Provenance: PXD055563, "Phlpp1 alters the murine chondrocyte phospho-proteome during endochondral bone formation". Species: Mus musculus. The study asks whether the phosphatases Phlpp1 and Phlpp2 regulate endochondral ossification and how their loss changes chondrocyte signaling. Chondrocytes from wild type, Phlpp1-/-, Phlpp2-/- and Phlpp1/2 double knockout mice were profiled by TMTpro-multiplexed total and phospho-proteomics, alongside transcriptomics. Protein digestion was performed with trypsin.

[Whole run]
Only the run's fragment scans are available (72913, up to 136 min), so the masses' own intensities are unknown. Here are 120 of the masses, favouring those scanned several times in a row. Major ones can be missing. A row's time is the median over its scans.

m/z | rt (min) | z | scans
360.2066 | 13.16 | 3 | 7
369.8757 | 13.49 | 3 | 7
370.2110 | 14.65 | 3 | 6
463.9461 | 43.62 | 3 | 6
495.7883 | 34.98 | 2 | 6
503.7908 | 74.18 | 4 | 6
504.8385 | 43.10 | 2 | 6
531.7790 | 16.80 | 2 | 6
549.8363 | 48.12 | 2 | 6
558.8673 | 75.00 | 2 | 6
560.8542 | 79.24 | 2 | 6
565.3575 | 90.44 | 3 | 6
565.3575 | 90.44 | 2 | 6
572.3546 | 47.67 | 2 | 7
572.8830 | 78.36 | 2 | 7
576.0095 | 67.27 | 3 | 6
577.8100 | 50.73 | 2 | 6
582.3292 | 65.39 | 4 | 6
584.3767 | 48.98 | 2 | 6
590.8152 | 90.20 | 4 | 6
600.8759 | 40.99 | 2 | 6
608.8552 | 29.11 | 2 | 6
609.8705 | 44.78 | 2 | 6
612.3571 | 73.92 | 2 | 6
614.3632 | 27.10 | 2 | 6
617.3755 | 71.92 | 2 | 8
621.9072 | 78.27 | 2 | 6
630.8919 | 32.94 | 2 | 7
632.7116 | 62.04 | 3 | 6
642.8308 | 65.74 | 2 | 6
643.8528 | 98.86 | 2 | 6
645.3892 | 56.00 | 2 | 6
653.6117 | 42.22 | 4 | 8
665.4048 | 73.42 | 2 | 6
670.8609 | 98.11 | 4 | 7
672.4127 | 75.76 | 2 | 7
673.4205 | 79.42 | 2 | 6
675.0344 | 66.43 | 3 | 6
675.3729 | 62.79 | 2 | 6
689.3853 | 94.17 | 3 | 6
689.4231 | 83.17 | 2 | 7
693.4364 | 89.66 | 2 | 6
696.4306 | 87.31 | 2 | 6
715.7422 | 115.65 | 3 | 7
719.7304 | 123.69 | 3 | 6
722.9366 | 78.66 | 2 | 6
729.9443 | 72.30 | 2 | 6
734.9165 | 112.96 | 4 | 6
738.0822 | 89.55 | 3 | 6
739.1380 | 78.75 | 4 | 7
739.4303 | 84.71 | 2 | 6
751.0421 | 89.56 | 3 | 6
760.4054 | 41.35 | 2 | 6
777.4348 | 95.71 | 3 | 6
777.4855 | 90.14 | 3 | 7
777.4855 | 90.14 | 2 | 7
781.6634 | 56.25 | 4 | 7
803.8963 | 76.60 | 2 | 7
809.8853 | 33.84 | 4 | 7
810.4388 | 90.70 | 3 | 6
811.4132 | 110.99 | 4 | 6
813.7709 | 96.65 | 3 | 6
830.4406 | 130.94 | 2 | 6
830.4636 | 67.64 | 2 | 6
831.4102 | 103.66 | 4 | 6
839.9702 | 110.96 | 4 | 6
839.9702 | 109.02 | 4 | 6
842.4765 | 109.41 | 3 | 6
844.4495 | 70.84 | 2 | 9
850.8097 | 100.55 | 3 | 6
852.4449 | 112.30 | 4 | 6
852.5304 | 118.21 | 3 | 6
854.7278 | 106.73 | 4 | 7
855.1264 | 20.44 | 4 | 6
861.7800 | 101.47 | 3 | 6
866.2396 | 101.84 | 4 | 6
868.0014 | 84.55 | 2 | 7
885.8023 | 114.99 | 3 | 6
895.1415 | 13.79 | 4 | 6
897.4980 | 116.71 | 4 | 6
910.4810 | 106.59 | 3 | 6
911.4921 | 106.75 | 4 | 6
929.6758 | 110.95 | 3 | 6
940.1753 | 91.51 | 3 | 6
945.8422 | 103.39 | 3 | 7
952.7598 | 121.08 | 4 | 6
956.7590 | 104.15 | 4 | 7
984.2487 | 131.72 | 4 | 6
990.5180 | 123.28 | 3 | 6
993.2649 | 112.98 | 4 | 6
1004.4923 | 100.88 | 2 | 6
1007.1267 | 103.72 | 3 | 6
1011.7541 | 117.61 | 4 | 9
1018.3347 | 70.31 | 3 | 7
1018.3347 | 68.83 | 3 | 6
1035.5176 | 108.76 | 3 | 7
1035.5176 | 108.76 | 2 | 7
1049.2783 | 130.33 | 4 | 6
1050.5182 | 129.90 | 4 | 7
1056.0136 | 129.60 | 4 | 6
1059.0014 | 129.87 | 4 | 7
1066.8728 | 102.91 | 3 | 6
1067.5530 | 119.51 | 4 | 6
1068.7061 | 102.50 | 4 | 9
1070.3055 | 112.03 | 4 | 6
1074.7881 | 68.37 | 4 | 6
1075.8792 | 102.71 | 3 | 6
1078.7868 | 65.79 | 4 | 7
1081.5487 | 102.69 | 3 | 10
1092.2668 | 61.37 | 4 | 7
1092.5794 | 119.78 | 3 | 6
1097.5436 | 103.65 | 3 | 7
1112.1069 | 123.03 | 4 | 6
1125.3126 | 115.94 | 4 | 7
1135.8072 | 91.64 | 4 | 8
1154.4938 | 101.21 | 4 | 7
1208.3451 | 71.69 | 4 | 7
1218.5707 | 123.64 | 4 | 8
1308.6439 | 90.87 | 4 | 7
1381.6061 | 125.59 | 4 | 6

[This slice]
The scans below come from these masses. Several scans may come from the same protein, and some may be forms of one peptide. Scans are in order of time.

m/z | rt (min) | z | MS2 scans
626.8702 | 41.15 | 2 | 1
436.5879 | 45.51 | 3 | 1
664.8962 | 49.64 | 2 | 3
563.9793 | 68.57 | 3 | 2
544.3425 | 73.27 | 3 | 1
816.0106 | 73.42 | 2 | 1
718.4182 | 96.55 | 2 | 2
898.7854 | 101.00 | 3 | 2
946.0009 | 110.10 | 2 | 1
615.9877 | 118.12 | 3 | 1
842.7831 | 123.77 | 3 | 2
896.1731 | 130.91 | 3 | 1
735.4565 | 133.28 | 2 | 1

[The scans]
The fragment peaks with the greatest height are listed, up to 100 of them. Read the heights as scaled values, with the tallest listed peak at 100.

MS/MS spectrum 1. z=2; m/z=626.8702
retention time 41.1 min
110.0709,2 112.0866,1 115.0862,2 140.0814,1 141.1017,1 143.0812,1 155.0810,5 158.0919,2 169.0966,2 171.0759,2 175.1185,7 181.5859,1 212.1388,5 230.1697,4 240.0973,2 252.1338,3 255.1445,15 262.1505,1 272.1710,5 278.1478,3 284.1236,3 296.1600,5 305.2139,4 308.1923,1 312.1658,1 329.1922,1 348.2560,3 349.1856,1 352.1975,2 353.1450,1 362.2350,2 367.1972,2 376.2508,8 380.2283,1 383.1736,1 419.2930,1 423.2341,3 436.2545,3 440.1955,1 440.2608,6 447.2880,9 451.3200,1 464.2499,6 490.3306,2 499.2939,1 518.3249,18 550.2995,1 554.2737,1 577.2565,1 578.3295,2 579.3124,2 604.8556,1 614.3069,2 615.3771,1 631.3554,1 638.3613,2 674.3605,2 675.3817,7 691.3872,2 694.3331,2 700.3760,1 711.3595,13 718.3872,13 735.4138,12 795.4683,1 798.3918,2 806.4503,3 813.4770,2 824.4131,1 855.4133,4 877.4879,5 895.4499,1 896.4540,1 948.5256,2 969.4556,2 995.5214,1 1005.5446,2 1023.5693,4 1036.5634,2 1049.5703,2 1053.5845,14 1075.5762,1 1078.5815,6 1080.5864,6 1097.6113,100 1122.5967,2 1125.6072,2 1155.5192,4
Peptide: [TMTpro]-AAAPPTPAPR [very high]
Protein: Programmed cell death 6-interacting protein (Pdcd6ip, Q9WU78)
Matched peaks: {"175.1185": "y1", "272.1710": "y2", "440.2608": "y4", "638.3613": "y6", "735.4138": "y7", "806.4503": "y8", "877.4879": "y9", "376.2508": "b1", "447.2880": "b2", "518.3249": "b3", "615.3771": "b4", "813.4770": "b6", "158.0919": "y1-NH3", "255.1445": "y2-NH3", "423.2341": "y4-NH3", "262.1505": "y5-H2O²⁺", "718.3872": "y7-NH3", "795.4683": "b6-H2O", "348.2560": "a1", "419.2930": "a2", "490.3306": "a3", "278.1478": "int. PPT-H2O", "296.1600": "int. PPT", "367.1972": "int. APPT", "464.2499": "int. PPTPA", "112.0866": "imm(R-NH3)", "305.2139": "whole tag"}

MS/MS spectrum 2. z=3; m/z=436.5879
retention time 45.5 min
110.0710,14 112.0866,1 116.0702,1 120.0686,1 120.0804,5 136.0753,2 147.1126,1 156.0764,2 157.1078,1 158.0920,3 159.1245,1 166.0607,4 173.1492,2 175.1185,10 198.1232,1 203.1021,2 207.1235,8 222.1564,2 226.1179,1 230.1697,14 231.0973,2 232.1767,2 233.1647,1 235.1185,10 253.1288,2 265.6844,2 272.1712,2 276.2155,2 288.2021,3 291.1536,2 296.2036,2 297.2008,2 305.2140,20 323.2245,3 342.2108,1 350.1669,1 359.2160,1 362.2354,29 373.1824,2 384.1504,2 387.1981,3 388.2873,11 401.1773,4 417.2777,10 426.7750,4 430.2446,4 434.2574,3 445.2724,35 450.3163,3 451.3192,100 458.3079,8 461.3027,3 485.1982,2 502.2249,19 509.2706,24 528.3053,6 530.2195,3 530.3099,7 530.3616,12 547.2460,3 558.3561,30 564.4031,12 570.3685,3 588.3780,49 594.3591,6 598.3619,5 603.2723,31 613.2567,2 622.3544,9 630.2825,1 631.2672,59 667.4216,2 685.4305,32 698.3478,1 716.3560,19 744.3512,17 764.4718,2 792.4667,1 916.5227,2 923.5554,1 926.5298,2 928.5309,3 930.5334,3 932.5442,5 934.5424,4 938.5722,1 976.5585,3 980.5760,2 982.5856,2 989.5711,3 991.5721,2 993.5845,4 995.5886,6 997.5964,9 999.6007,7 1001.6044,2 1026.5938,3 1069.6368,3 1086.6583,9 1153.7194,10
Peptide: TERDELLK[TMTpro] [very high]
Protein: Programmed cell death 6-interacting protein (Pdcd6ip, Q9WU78)
Matched peaks: {"451.3192": "y1", "564.4031": "y2", "231.0973": "b2", "387.1981": "b3", "502.2249": "b4", "631.2672": "b5", "744.3512": "b6", "485.1982": "b4-NH3", "613.2567": "b5-H2O", "203.1021": "a2", "603.2723": "a5", "716.3560": "a6", "401.1773": "int. ERD", "530.2195": "int. ERDE", "112.0866": "imm(R-NH3)", "305.2140": "whole tag"}

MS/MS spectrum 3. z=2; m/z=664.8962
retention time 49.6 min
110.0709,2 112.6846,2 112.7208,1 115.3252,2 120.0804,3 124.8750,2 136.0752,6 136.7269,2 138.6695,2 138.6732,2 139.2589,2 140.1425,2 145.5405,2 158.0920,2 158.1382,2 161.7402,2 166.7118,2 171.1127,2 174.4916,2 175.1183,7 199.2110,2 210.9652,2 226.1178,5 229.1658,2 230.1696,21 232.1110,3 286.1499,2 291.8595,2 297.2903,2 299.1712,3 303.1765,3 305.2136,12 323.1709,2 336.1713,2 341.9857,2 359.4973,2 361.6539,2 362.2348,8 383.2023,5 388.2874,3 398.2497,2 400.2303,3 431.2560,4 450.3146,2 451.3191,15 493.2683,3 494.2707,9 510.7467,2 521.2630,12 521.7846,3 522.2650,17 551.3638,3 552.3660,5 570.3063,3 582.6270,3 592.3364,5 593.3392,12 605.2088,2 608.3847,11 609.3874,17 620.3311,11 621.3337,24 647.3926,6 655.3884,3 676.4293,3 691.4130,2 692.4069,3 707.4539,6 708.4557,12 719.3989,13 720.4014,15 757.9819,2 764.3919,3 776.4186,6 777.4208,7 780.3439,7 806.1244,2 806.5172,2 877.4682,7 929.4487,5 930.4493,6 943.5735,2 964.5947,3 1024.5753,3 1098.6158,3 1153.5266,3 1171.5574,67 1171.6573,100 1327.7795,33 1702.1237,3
Peptide: [TMTpro]-GC[Carbamidomethyl]VVGTK[TMTpro] [very high]
Protein: Large ribosomal subunit protein uL3 (Rpl3, P27659)
Matched peaks: {"451.3191": "y1", "552.3660": "y2", "609.3874": "y3", "708.4557": "y4", "362.2348": "b1", "522.2650": "b2", "621.3337": "b3", "720.4014": "b4", "777.4208": "b5", "494.2707": "a2", "593.3392": "a3", "692.4069": "a4", "305.2136": "whole tag"}

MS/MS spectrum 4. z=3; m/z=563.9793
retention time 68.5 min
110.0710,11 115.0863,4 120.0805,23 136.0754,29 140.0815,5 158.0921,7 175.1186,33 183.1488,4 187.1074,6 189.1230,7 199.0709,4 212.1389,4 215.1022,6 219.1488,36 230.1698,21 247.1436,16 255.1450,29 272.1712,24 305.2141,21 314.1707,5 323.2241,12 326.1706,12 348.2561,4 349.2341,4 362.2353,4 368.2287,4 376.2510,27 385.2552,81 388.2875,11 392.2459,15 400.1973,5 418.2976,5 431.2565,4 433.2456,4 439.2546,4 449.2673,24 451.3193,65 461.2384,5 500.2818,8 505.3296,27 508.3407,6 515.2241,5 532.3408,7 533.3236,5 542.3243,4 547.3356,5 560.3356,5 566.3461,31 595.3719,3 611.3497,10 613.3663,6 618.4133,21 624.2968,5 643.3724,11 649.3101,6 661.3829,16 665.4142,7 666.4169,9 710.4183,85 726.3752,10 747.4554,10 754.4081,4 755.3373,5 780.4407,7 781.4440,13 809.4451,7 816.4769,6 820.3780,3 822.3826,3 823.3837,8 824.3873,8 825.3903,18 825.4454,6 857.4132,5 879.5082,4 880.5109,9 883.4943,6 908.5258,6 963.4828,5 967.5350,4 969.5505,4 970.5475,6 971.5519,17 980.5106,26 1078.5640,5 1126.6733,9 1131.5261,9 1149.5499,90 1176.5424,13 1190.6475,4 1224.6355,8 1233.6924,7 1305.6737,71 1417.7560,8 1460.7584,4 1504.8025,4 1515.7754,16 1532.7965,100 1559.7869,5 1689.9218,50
Peptide: [TMTpro]-GSPYRDPLDIPR [very high]
Protein: Carbohydrate sulfotransferase 12 (Chst12, Q99LL3)
Matched peaks: {"175.1186": "y1", "272.1712": "y2", "385.2552": "y3", "500.2818": "y4", "613.3663": "y5", "710.4183": "y6", "825.4454": "y7", "362.2353": "b1", "449.2673": "b2", "433.2456": "b5²⁺", "980.5106": "b6", "1190.6475": "b8", "1305.6737": "b9", "158.0921": "y1-NH3", "255.1450": "y2-NH3", "368.2287": "y3-NH3", "1224.6355": "y10-NH3", "431.2565": "b2-H2O", "963.4828": "b6-NH3", "1689.9218": "precursor", "326.1706": "int. DPL", "439.2546": "int. PLDI", "136.0754": "imm(Y)", "305.2141": "whole tag"}

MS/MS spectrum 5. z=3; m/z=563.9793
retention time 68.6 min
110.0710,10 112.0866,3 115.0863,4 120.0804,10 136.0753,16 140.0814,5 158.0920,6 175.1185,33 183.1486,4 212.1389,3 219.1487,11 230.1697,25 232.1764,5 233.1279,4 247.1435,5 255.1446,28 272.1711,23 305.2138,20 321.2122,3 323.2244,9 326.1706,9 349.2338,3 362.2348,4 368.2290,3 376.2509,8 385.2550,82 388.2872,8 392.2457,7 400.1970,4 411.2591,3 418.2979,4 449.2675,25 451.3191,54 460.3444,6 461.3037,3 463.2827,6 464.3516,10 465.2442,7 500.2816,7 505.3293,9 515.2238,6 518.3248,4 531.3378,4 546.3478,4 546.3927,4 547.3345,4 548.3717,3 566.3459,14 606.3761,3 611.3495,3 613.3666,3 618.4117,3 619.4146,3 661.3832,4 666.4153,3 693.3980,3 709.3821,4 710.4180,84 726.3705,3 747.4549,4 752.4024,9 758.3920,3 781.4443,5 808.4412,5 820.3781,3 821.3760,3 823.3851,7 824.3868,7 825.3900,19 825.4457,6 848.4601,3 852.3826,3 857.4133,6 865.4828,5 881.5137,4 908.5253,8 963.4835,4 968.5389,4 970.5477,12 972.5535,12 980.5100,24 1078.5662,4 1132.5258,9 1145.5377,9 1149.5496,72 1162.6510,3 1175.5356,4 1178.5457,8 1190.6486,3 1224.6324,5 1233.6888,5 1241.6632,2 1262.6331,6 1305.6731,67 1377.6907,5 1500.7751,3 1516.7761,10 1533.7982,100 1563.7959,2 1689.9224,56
Same precursor as scan 4 and at about the same time. Shared peaks include that scan's b9, y1, y2, y3, y4, y5, y6 and y7.
Peptide: [TMTpro]-GSPYRDPLDIPR [very high]
Protein: Carbohydrate sulfotransferase 12 (Chst12, Q99LL3)
Matched peaks: {"175.1185": "y1", "272.1711": "y2", "385.2550": "y3", "500.2816": "y4", "613.3666": "y5", "710.4180": "y6", "825.4457": "y7", "1241.6632": "y10", "362.2348": "b1", "449.2675": "b2", "709.3821": "b4", "865.4828": "b5", "980.5100": "b6", "1190.6486": "b8", "1305.6731": "b9", "158.0920": "y1-NH3", "255.1446": "y2-NH3", "368.2290": "y3-NH3", "693.3980": "y6-NH3", "1224.6324": "y10-NH3", "848.4601": "b5-NH3", "963.4835": "b6-NH3", "518.3248": "a3", "1162.6510": "a8", "1689.9224": "precursor", "326.1706": "int. DPL", "112.0866": "imm(R-NH3)", "136.0753": "imm(Y)", "305.2138": "whole tag"}

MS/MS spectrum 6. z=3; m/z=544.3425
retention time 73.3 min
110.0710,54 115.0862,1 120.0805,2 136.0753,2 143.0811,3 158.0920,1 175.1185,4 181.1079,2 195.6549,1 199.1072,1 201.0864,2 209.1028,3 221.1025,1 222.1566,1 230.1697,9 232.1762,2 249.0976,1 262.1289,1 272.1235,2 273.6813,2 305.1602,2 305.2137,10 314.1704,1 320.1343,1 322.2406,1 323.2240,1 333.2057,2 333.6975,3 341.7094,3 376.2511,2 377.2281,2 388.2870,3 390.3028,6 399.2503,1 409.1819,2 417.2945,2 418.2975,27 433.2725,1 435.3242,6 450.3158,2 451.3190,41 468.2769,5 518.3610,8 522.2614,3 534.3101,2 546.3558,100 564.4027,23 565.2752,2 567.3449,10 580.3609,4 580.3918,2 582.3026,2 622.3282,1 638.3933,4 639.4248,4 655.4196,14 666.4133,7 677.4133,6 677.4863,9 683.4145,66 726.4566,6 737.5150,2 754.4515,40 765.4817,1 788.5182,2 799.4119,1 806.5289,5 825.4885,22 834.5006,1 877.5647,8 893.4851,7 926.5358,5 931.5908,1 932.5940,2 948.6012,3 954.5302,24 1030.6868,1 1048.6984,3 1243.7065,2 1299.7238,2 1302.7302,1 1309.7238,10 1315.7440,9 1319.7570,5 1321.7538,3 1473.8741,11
Peptide: [TMTpro]-LQHAAELIK[TMTpro] [very high]
Protein: Programmed cell death 6-interacting protein (Pdcd6ip, Q9WU78)
Matched peaks: {"451.3190": "y1", "564.4027": "y2", "677.4863": "y3", "806.5289": "y4", "877.5647": "y5", "948.6012": "y6", "418.2975": "b1", "546.3558": "b2", "683.4145": "b3", "754.4515": "b4", "825.4885": "b5", "954.5302": "b6", "534.3101": "b7²⁺", "788.5182": "y4-H2O", "333.2057": "b3-H2O²⁺", "333.6975": "b3-NH3²⁺", "390.3028": "a1", "518.3610": "a2", "655.4196": "a3", "726.4566": "a4", "926.5358": "a6", "115.0862": "int. AA-CO", "143.0811": "int. AA", "181.1079": "int. HA-CO", "201.0864": "int. AE", "209.1028": "int. HA", "272.1235": "int. AAE", "314.1704": "int. AEL", "409.1819": "int. HAAE", "110.0710": "imm(H)", "305.2137": "whole tag"}

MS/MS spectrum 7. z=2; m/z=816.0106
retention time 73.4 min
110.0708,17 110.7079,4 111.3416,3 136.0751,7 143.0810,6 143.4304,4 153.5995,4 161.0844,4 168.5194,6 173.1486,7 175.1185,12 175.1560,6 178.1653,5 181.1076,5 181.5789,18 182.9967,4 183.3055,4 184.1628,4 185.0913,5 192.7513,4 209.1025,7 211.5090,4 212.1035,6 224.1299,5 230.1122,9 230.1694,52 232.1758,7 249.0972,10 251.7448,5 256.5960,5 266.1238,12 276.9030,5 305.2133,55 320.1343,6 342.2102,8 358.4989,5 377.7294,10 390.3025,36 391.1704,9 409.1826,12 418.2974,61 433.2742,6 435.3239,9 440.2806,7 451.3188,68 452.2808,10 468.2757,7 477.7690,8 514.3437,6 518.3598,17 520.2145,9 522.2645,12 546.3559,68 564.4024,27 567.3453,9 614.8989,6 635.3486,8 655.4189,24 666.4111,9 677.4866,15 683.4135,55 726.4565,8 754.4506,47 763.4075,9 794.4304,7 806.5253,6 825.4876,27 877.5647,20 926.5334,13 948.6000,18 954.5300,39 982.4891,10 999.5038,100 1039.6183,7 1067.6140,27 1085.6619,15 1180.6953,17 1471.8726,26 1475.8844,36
The same neutral mass as scan 6, at another charge and at about the same time. The peaks in common include that scan's b5, b6, y1, y2, y3, y4, y5 and y6.
Peptide: [TMTpro]-LQHAAELIK[TMTpro] [very high]
Protein: Programmed cell death 6-interacting protein (Pdcd6ip, Q9WU78)
Matched peaks: {"451.3188": "y1", "564.4024": "y2", "677.4866": "y3", "806.5253": "y4", "877.5647": "y5", "948.6000": "y6", "1085.6619": "y7", "418.2974": "b1", "546.3559": "b2", "683.4135": "b3", "754.4506": "b4", "377.7294": "b4²⁺", "825.4876": "b5", "954.5300": "b6", "477.7690": "b6²⁺", "1067.6140": "b7", "1180.6953": "b8", "390.3025": "a1", "518.3598": "a2", "655.4189": "a3", "726.4565": "a4", "926.5334": "a6", "1039.6183": "a7", "143.0810": "int. AA", "181.1076": "int. HA-CO", "209.1025": "int. HA", "266.1238": "int. QH", "409.1826": "int. HAAE", "110.0708": "imm(H)", "305.2133": "whole tag"}

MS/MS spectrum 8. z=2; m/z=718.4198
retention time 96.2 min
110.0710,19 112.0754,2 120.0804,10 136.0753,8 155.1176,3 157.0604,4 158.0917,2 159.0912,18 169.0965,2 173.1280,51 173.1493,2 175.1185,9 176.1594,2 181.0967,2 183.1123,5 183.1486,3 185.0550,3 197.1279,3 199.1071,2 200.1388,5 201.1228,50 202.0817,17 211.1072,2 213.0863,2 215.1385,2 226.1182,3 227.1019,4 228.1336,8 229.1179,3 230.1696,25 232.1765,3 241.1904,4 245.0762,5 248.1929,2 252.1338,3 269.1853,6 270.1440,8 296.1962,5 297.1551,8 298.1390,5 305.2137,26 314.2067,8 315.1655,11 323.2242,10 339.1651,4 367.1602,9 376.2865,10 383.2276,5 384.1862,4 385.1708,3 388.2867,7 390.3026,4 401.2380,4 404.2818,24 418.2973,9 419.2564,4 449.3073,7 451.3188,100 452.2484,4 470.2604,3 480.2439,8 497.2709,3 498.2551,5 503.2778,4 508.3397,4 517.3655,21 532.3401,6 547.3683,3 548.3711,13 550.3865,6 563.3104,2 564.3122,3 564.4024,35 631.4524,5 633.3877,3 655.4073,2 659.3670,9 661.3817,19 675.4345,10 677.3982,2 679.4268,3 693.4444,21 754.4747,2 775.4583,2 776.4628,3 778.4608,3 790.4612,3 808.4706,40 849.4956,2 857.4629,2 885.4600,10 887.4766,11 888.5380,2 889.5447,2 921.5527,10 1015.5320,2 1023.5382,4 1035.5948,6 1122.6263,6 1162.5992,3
Peptide: SLLSNLDEIK[TMTpro] [very high]
Protein: Programmed cell death 6-interacting protein (Pdcd6ip, Q9WU78)
Matched peaks: {"451.3188": "y1", "564.4024": "y2", "693.4444": "y3", "808.4706": "y4", "921.5527": "y5", "1035.5948": "y6", "1122.6263": "y7", "201.1228": "b2", "314.2067": "b3", "401.2380": "b4", "675.4345": "y3-H2O", "790.4612": "y4-H2O", "183.1123": "b2-H2O", "296.1962": "b3-H2O", "383.2276": "b4-H2O", "497.2709": "b5-H2O", "498.2551": "b5-NH3", "173.1280": "a2", "200.1388": "int. NL-CO", "202.0817": "int. SN", "228.1336": "int. NL", "229.1179": "int. LD", "245.0762": "int. DE", "297.1551": "int. LSN-H2O", "315.1655": "int. LSN", "305.2137": "whole tag"}

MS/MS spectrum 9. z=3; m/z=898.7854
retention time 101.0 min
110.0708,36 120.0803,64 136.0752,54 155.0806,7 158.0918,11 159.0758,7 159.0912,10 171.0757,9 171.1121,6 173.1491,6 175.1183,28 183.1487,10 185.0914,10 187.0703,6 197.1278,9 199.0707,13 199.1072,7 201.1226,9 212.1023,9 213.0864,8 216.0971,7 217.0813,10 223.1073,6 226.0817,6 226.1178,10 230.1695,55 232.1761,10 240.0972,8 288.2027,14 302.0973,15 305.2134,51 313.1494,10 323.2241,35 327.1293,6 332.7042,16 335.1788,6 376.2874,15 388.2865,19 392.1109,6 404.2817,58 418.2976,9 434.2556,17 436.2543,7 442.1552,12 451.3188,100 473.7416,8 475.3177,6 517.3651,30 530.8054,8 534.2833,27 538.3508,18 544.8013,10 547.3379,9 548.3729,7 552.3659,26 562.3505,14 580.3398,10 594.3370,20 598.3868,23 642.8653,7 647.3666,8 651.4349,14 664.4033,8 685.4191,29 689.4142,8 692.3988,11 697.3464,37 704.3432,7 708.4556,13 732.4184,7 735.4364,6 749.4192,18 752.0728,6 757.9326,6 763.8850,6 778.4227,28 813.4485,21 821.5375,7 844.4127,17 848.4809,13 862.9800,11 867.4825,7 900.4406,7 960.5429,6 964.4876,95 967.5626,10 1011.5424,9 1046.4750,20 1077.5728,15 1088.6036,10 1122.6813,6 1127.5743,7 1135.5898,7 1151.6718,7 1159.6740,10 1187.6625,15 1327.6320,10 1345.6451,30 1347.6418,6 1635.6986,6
Peptide: [TMTpro]-VSATDADIGTNGEFYYSFK[TMTpro] at M+1 [high]
Protein: FAT atypical cadherin 1 (Fat1, A0A1L1SQU7)
Matched peaks: {"451.3188": "y1", "598.3868": "y2", "685.4191": "y3", "848.4809": "y4", "1011.5424": "y5", "404.2817": "b1", "562.3505": "b3", "778.4227": "b5", "964.4876": "b7", "1077.5728": "b8", "376.2874": "a1", "302.0973": "int. DAD", "120.0803": "imm(F)", "136.0752": "imm(Y)", "305.2134": "whole tag"}

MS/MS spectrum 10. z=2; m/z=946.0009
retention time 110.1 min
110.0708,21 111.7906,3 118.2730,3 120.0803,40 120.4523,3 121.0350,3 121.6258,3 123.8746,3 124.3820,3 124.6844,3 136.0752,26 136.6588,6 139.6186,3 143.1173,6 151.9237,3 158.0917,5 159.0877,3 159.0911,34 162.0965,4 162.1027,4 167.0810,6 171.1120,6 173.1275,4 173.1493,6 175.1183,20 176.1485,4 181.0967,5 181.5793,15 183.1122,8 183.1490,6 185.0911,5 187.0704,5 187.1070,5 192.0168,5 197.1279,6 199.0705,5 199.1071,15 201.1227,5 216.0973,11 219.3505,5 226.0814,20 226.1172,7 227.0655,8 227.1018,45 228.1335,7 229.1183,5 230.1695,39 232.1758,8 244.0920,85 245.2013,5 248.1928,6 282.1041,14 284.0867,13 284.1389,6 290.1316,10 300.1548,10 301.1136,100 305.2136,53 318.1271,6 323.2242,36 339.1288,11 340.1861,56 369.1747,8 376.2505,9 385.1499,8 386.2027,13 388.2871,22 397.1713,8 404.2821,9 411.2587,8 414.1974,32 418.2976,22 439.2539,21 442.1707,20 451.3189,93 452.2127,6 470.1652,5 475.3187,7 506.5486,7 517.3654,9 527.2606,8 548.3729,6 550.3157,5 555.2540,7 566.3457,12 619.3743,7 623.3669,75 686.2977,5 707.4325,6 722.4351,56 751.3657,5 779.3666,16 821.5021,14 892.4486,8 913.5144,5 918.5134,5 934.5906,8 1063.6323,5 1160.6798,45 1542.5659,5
Peptide: NEGLMWPELVVGDK[TMTpro] [very high]
Protein: NudC domain-containing protein 1 (Nudcd1, Q6PIP5)
Matched peaks: {"451.3189": "y1", "566.3457": "y2", "623.3669": "y3", "722.4351": "y4", "821.5021": "y5", "934.5906": "y6", "1063.6323": "y7", "1160.6798": "y8", "244.0920": "b2", "301.1136": "b3", "414.1974": "b4", "226.0814": "b2-H2O", "227.0655": "b2-NH3", "284.0867": "b3-NH3", "397.1713": "b4-NH3", "216.0973": "a2", "386.2027": "a4", "143.1173": "int. GL-CO", "171.1120": "int. GL", "187.0704": "int. EG", "199.1071": "int. PE-CO", "227.1018": "int. PE", "284.1389": "int. WP", "290.1316": "int. MW-CO", "300.1548": "int. EGL", "318.1271": "int. MW", "340.1861": "int. PEL", "439.2539": "int. PELV", "159.0911": "imm(W)", "305.2136": "whole tag"}

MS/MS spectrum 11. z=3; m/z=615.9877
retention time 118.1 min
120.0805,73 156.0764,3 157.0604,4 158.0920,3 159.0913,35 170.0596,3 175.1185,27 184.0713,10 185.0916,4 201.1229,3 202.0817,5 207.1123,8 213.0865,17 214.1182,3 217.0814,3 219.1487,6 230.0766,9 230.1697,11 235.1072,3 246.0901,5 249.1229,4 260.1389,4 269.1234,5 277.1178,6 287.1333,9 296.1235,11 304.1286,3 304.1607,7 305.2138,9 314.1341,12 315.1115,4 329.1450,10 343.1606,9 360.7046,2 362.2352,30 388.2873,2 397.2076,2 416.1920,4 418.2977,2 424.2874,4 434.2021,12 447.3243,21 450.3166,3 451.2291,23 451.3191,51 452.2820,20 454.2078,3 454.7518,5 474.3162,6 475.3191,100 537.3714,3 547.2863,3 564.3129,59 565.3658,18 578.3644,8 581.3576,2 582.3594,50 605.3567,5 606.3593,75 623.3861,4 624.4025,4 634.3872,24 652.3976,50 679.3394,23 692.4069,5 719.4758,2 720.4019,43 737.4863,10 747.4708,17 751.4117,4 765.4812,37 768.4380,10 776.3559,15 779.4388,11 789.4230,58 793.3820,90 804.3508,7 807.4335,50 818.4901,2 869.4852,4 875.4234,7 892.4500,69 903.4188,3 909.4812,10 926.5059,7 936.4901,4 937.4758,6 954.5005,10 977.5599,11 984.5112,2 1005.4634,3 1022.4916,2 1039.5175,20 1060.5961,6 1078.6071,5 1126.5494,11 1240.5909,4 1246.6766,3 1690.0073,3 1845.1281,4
Peptide: [TMTpro]-GIMNSFVNDIFER [very high]
Protein: Histone H2B type 1-C/E/G (H2bc4, Q6ZWY9) (or a close relative)
Matched peaks: {"175.1185": "y1", "304.1607": "y2", "451.2291": "y3", "564.3129": "y4", "679.3394": "y5", "793.3820": "y6", "892.4500": "y7", "1039.5175": "y8", "1126.5494": "y9", "1240.5909": "y10", "362.2352": "b1", "475.3191": "b2", "606.3593": "b3", "720.4019": "b4", "807.4335": "b5", "954.5005": "b6", "158.0920": "y1-NH3", "287.1333": "y2-NH3", "434.2021": "y3-NH3", "547.2863": "y4-NH3", "776.3559": "y6-NH3", "875.4234": "y7-NH3", "1022.4916": "y8-NH3", "789.4230": "b5-H2O", "936.4901": "b6-H2O", "937.4758": "b6-NH3", "447.3243": "a2", "578.3644": "a3", "692.4069": "a4", "779.4388": "a5", "926.5059": "a6", "184.0713": "int. NS-H2O", "202.0817": "int. NS", "207.1123": "int. SF-CO", "214.1182": "int. VN", "230.0766": "int. ND", "235.1072": "int. SF", "246.0901": "int. MN", "249.1229": "int. FE-CO", "277.1178": "int. FE", "329.1450": "int. VND", "343.1606": "int. NDI", "120.0805": "imm(F)", "305.2138": "whole tag"}

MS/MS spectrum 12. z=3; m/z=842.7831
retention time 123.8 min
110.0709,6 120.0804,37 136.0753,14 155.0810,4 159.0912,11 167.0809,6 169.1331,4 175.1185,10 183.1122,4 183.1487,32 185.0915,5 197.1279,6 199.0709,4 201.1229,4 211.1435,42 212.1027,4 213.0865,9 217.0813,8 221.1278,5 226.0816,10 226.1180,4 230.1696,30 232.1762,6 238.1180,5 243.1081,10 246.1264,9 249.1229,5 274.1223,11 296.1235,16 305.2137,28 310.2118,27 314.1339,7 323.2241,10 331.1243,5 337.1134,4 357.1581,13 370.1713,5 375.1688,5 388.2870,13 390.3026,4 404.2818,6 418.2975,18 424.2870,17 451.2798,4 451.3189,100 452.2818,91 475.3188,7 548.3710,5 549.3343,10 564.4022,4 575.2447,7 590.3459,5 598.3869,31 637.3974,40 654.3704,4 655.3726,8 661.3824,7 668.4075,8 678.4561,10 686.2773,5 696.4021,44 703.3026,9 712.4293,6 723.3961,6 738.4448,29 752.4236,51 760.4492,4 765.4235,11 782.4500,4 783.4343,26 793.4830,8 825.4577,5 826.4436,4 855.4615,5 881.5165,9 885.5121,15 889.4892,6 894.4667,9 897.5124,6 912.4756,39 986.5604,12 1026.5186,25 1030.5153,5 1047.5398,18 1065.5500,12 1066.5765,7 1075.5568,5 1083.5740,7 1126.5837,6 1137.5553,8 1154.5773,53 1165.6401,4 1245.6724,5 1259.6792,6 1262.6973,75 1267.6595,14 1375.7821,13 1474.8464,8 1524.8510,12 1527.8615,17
Peptide: [TMTpro]-FPFSENQIC[Carbamidomethyl]LTFTWK[TMTpro] [very high]
Protein: Programmed cell death 6-interacting protein (Pdcd6ip, Q9WU78)
Matched peaks: {"451.3189": "y1", "637.3974": "y2", "738.4448": "y3", "885.5121": "y4", "986.5604": "y5", "1259.6792": "y7", "452.2818": "b1", "549.3343": "b2", "696.4021": "b3", "783.4343": "b4", "912.4756": "b5", "1026.5186": "b6", "1154.5773": "b7", "1267.6595": "b8", "765.4235": "b4-H2O", "894.4667": "b5-H2O", "1137.5553": "b7-NH3", "424.2870": "a1", "668.4075": "a3", "1126.5837": "a7", "199.0709": "int. SE-H2O", "217.0813": "int. SE", "221.1278": "int. TF-CO", "243.1081": "int. NQ", "246.1264": "int. IC[Carbamidomethyl]-CO", "249.1229": "int. TF", "274.1223": "int. IC[Carbamidomethyl]", "331.1243": "int. SEN", "357.1581": "int. C[Carbamidomethyl]LT-H2O", "375.1688": "int. C[Carbamidomethyl]LT", "575.2447": "int. PFSEN", "703.3026": "int. PFSENQ", "120.0804": "imm(F)", "159.0912": "imm(W)", "305.2137": "whole tag"}

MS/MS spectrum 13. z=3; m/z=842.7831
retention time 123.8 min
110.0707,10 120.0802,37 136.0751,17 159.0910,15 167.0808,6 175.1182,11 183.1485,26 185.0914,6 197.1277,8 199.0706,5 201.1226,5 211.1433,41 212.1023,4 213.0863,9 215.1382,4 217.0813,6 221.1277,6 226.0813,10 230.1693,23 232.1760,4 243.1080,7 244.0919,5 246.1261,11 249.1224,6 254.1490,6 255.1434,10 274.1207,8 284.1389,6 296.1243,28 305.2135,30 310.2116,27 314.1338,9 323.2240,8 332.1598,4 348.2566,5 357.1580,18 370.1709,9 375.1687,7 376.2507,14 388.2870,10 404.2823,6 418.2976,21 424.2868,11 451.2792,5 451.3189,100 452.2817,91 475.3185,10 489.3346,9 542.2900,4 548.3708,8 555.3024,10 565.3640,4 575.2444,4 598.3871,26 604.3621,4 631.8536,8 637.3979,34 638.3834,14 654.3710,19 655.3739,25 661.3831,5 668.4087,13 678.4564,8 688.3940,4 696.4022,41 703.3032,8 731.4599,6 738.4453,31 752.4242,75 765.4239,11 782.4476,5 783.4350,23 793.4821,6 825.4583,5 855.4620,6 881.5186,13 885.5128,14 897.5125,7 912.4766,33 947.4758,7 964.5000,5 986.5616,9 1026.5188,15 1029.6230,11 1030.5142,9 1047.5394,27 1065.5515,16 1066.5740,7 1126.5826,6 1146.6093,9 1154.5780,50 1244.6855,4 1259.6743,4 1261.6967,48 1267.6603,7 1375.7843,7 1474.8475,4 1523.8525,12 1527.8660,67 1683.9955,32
Same precursor as scan 12 and at about the same time. Recurring here: scan 12's b7, b8, y1, y2, y3, y4, y5 and y7.
Peptide: [TMTpro]-FPFSENQIC[Carbamidomethyl]LTFTWK[TMTpro] [very high]
Protein: Programmed cell death 6-interacting protein (Pdcd6ip, Q9WU78)
Matched peaks: {"451.3189": "y1", "637.3979": "y2", "738.4453": "y3", "885.5128": "y4", "986.5616": "y5", "1259.6743": "y7", "452.2817": "b1", "696.4022": "b3", "783.4350": "b4", "912.4766": "b5", "1026.5188": "b6", "1154.5780": "b7", "1267.6603": "b8", "765.4239": "b4-H2O", "424.2868": "a1", "668.4087": "a3", "1126.5826": "a7", "332.1598": "int. PFS", "357.1580": "int. C[Carbamidomethyl]LT-H2O", "375.1687": "int. C[Carbamidomethyl]LT", "575.2444": "int. PFSEN", "703.3032": "int. PFSENQ", "120.0802": "imm(F)", "159.0910": "imm(W)", "305.2135": "whole tag"}

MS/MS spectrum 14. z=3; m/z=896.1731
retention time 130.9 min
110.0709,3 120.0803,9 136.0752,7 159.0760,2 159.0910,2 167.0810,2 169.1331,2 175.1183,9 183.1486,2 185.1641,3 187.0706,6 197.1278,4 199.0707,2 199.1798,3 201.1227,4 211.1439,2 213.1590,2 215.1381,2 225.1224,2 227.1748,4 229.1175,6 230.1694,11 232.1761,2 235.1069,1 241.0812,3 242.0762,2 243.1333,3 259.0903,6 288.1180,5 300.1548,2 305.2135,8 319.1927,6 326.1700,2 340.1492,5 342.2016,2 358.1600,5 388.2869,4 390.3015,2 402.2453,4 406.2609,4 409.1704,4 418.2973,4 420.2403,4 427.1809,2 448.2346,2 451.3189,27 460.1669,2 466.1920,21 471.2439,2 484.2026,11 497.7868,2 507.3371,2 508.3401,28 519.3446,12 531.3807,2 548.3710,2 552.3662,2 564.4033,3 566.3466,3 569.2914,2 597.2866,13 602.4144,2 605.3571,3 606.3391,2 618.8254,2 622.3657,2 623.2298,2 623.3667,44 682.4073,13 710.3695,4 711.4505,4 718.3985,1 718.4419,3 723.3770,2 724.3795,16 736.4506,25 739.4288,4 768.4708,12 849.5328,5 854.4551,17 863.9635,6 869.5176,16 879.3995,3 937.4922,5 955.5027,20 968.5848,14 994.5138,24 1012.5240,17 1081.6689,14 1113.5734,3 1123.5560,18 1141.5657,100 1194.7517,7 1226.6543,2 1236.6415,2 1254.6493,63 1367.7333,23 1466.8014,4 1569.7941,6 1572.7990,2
Peptide: [TMTpro]-TLYGDTGELIVEELLLN[Deamidated]GK[TMTpro] [very high]
Protein: DNA-directed RNA polymerase III subunit RPC3 (Polr3c, Q9D483)
Matched peaks: {"451.3189": "y1", "508.3401": "y2", "623.3667": "y3", "736.4506": "y4", "849.5328": "y5", "406.2609": "b1", "519.3446": "b2", "682.4073": "b3", "739.4288": "b4", "854.4551": "b5", "955.5027": "b6", "1012.5240": "b7", "1141.5657": "b8", "1254.6493": "b9", "1367.7333": "b10", "1466.8014": "b11", "605.3571": "y3-H2O", "606.3391": "y3-NH3", "718.4419": "y4-H2O", "937.4922": "b6-H2O", "994.5138": "b7-H2O", "1123.5560": "b8-H2O", "1236.6415": "b9-H2O", "1113.5734": "a8", "1226.6543": "a9", "159.0760": "int. TG", "185.1641": "int. IV-CO", "187.0706": "int. GE", "199.1798": "int. LI-CO", "201.1227": "int. VE-CO", "213.1590": "int. IV", "215.1381": "int. EL-CO", "225.1224": "int. EL-H2O", "227.1748": "int. LI", "229.1175": "int. VE", "241.0812": "int. EE-H2O", "243.1333": "int. EL", "259.0903": "int. EE", "288.1180": "int. TGE", "300.1548": "int. GEL", "340.1492": "int. VEE-H2O", "342.2016": "int. IVE", "358.1600": "int. VEE", "471.2439": "int. IVEE", "136.0752": "imm(Y)", "305.2135": "whole tag"}

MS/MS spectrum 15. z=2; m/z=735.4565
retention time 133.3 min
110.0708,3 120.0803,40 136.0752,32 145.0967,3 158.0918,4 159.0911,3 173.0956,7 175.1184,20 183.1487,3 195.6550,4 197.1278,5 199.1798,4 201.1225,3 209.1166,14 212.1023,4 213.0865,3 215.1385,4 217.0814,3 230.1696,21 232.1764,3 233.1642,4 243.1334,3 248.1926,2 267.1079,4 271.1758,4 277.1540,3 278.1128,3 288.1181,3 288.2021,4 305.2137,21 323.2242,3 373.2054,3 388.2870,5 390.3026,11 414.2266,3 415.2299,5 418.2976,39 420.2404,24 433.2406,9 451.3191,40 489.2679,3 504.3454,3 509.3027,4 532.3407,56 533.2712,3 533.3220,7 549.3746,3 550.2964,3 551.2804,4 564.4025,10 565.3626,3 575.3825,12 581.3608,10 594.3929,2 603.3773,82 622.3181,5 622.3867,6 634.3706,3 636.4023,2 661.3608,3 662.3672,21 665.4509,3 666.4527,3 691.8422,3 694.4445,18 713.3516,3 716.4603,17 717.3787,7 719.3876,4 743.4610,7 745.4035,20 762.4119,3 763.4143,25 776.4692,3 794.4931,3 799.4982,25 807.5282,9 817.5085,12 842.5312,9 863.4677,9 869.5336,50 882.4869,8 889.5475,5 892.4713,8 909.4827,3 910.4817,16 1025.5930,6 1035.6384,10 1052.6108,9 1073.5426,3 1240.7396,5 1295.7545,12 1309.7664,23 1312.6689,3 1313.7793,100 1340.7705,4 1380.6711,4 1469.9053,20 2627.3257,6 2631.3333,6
Peptide: [TMTpro]-LYLILDFLR [very high]
Protein: Ribosomal protein S6 kinase alpha-3 (Rps6ka3, P18654) (or a close relative)
Matched peaks: {"175.1184": "y1", "288.2021": "y2", "550.2964": "y4", "776.4692": "y6", "889.5475": "y7", "1052.6108": "y8", "418.2976": "b1", "581.3608": "b2", "694.4445": "b3", "807.5282": "b4", "1035.6384": "b6", "158.0918": "y1-NH3", "271.1758": "y2-NH3", "533.2712": "y4-NH3", "390.3026": "a1", "666.4527": "a3", "1469.9053": "precursor", "489.2679": "int. ILDF", "120.0803": "imm(F)", "136.0752": "imm(Y)", "305.2137": "whole tag"}

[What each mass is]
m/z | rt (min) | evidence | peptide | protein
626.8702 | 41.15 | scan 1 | [TMTpro]-AAAPPTPAPR | Pdcd6ip
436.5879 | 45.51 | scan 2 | TERDELLK[TMTpro] | Pdcd6ip
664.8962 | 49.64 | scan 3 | [TMTpro]-GC[Carbamidomethyl]VVGTK[TMTpro] | Rpl3
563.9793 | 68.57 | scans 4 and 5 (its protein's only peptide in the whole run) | [TMTpro]-GSPYRDPLDIPR | Chst12 (rests on one peptide)
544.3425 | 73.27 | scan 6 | [TMTpro]-LQHAAELIK[TMTpro] | Pdcd6ip
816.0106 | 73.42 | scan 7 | [TMTpro]-LQHAAELIK[TMTpro] | Pdcd6ip
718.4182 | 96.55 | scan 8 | SLLSNLDEIK[TMTpro] | Pdcd6ip
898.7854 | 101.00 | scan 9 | [TMTpro]-VSATDADIGTNGEFYYSFK[TMTpro] at M+1 | Fat1
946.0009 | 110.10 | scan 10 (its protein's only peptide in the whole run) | NEGLMWPELVVGDK[TMTpro] | Nudcd1 (rests on one peptide)
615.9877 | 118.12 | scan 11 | [TMTpro]-GIMNSFVNDIFER | H2bc4 (or a close relative)
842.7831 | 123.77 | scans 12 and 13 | [TMTpro]-FPFSENQIC[Carbamidomethyl]LTFTWK[TMTpro] | Pdcd6ip
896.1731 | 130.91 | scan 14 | [TMTpro]-TLYGDTGELIVEELLLN[Deamidated]GK[TMTpro] | Polr3c
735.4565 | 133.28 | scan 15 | [TMTpro]-LYLILDFLR | Rps6ka3 (or a close relative)

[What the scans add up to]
- Scans 1, 2, 6, 7, 8, 12 and 13: 5 peptides of Programmed cell death 6-interacting protein (Pdcd6ip, Q9WU78). These scans cover residues 82-96, 277-285, 554-563, 700-707 and 736-745 of its 869 residues.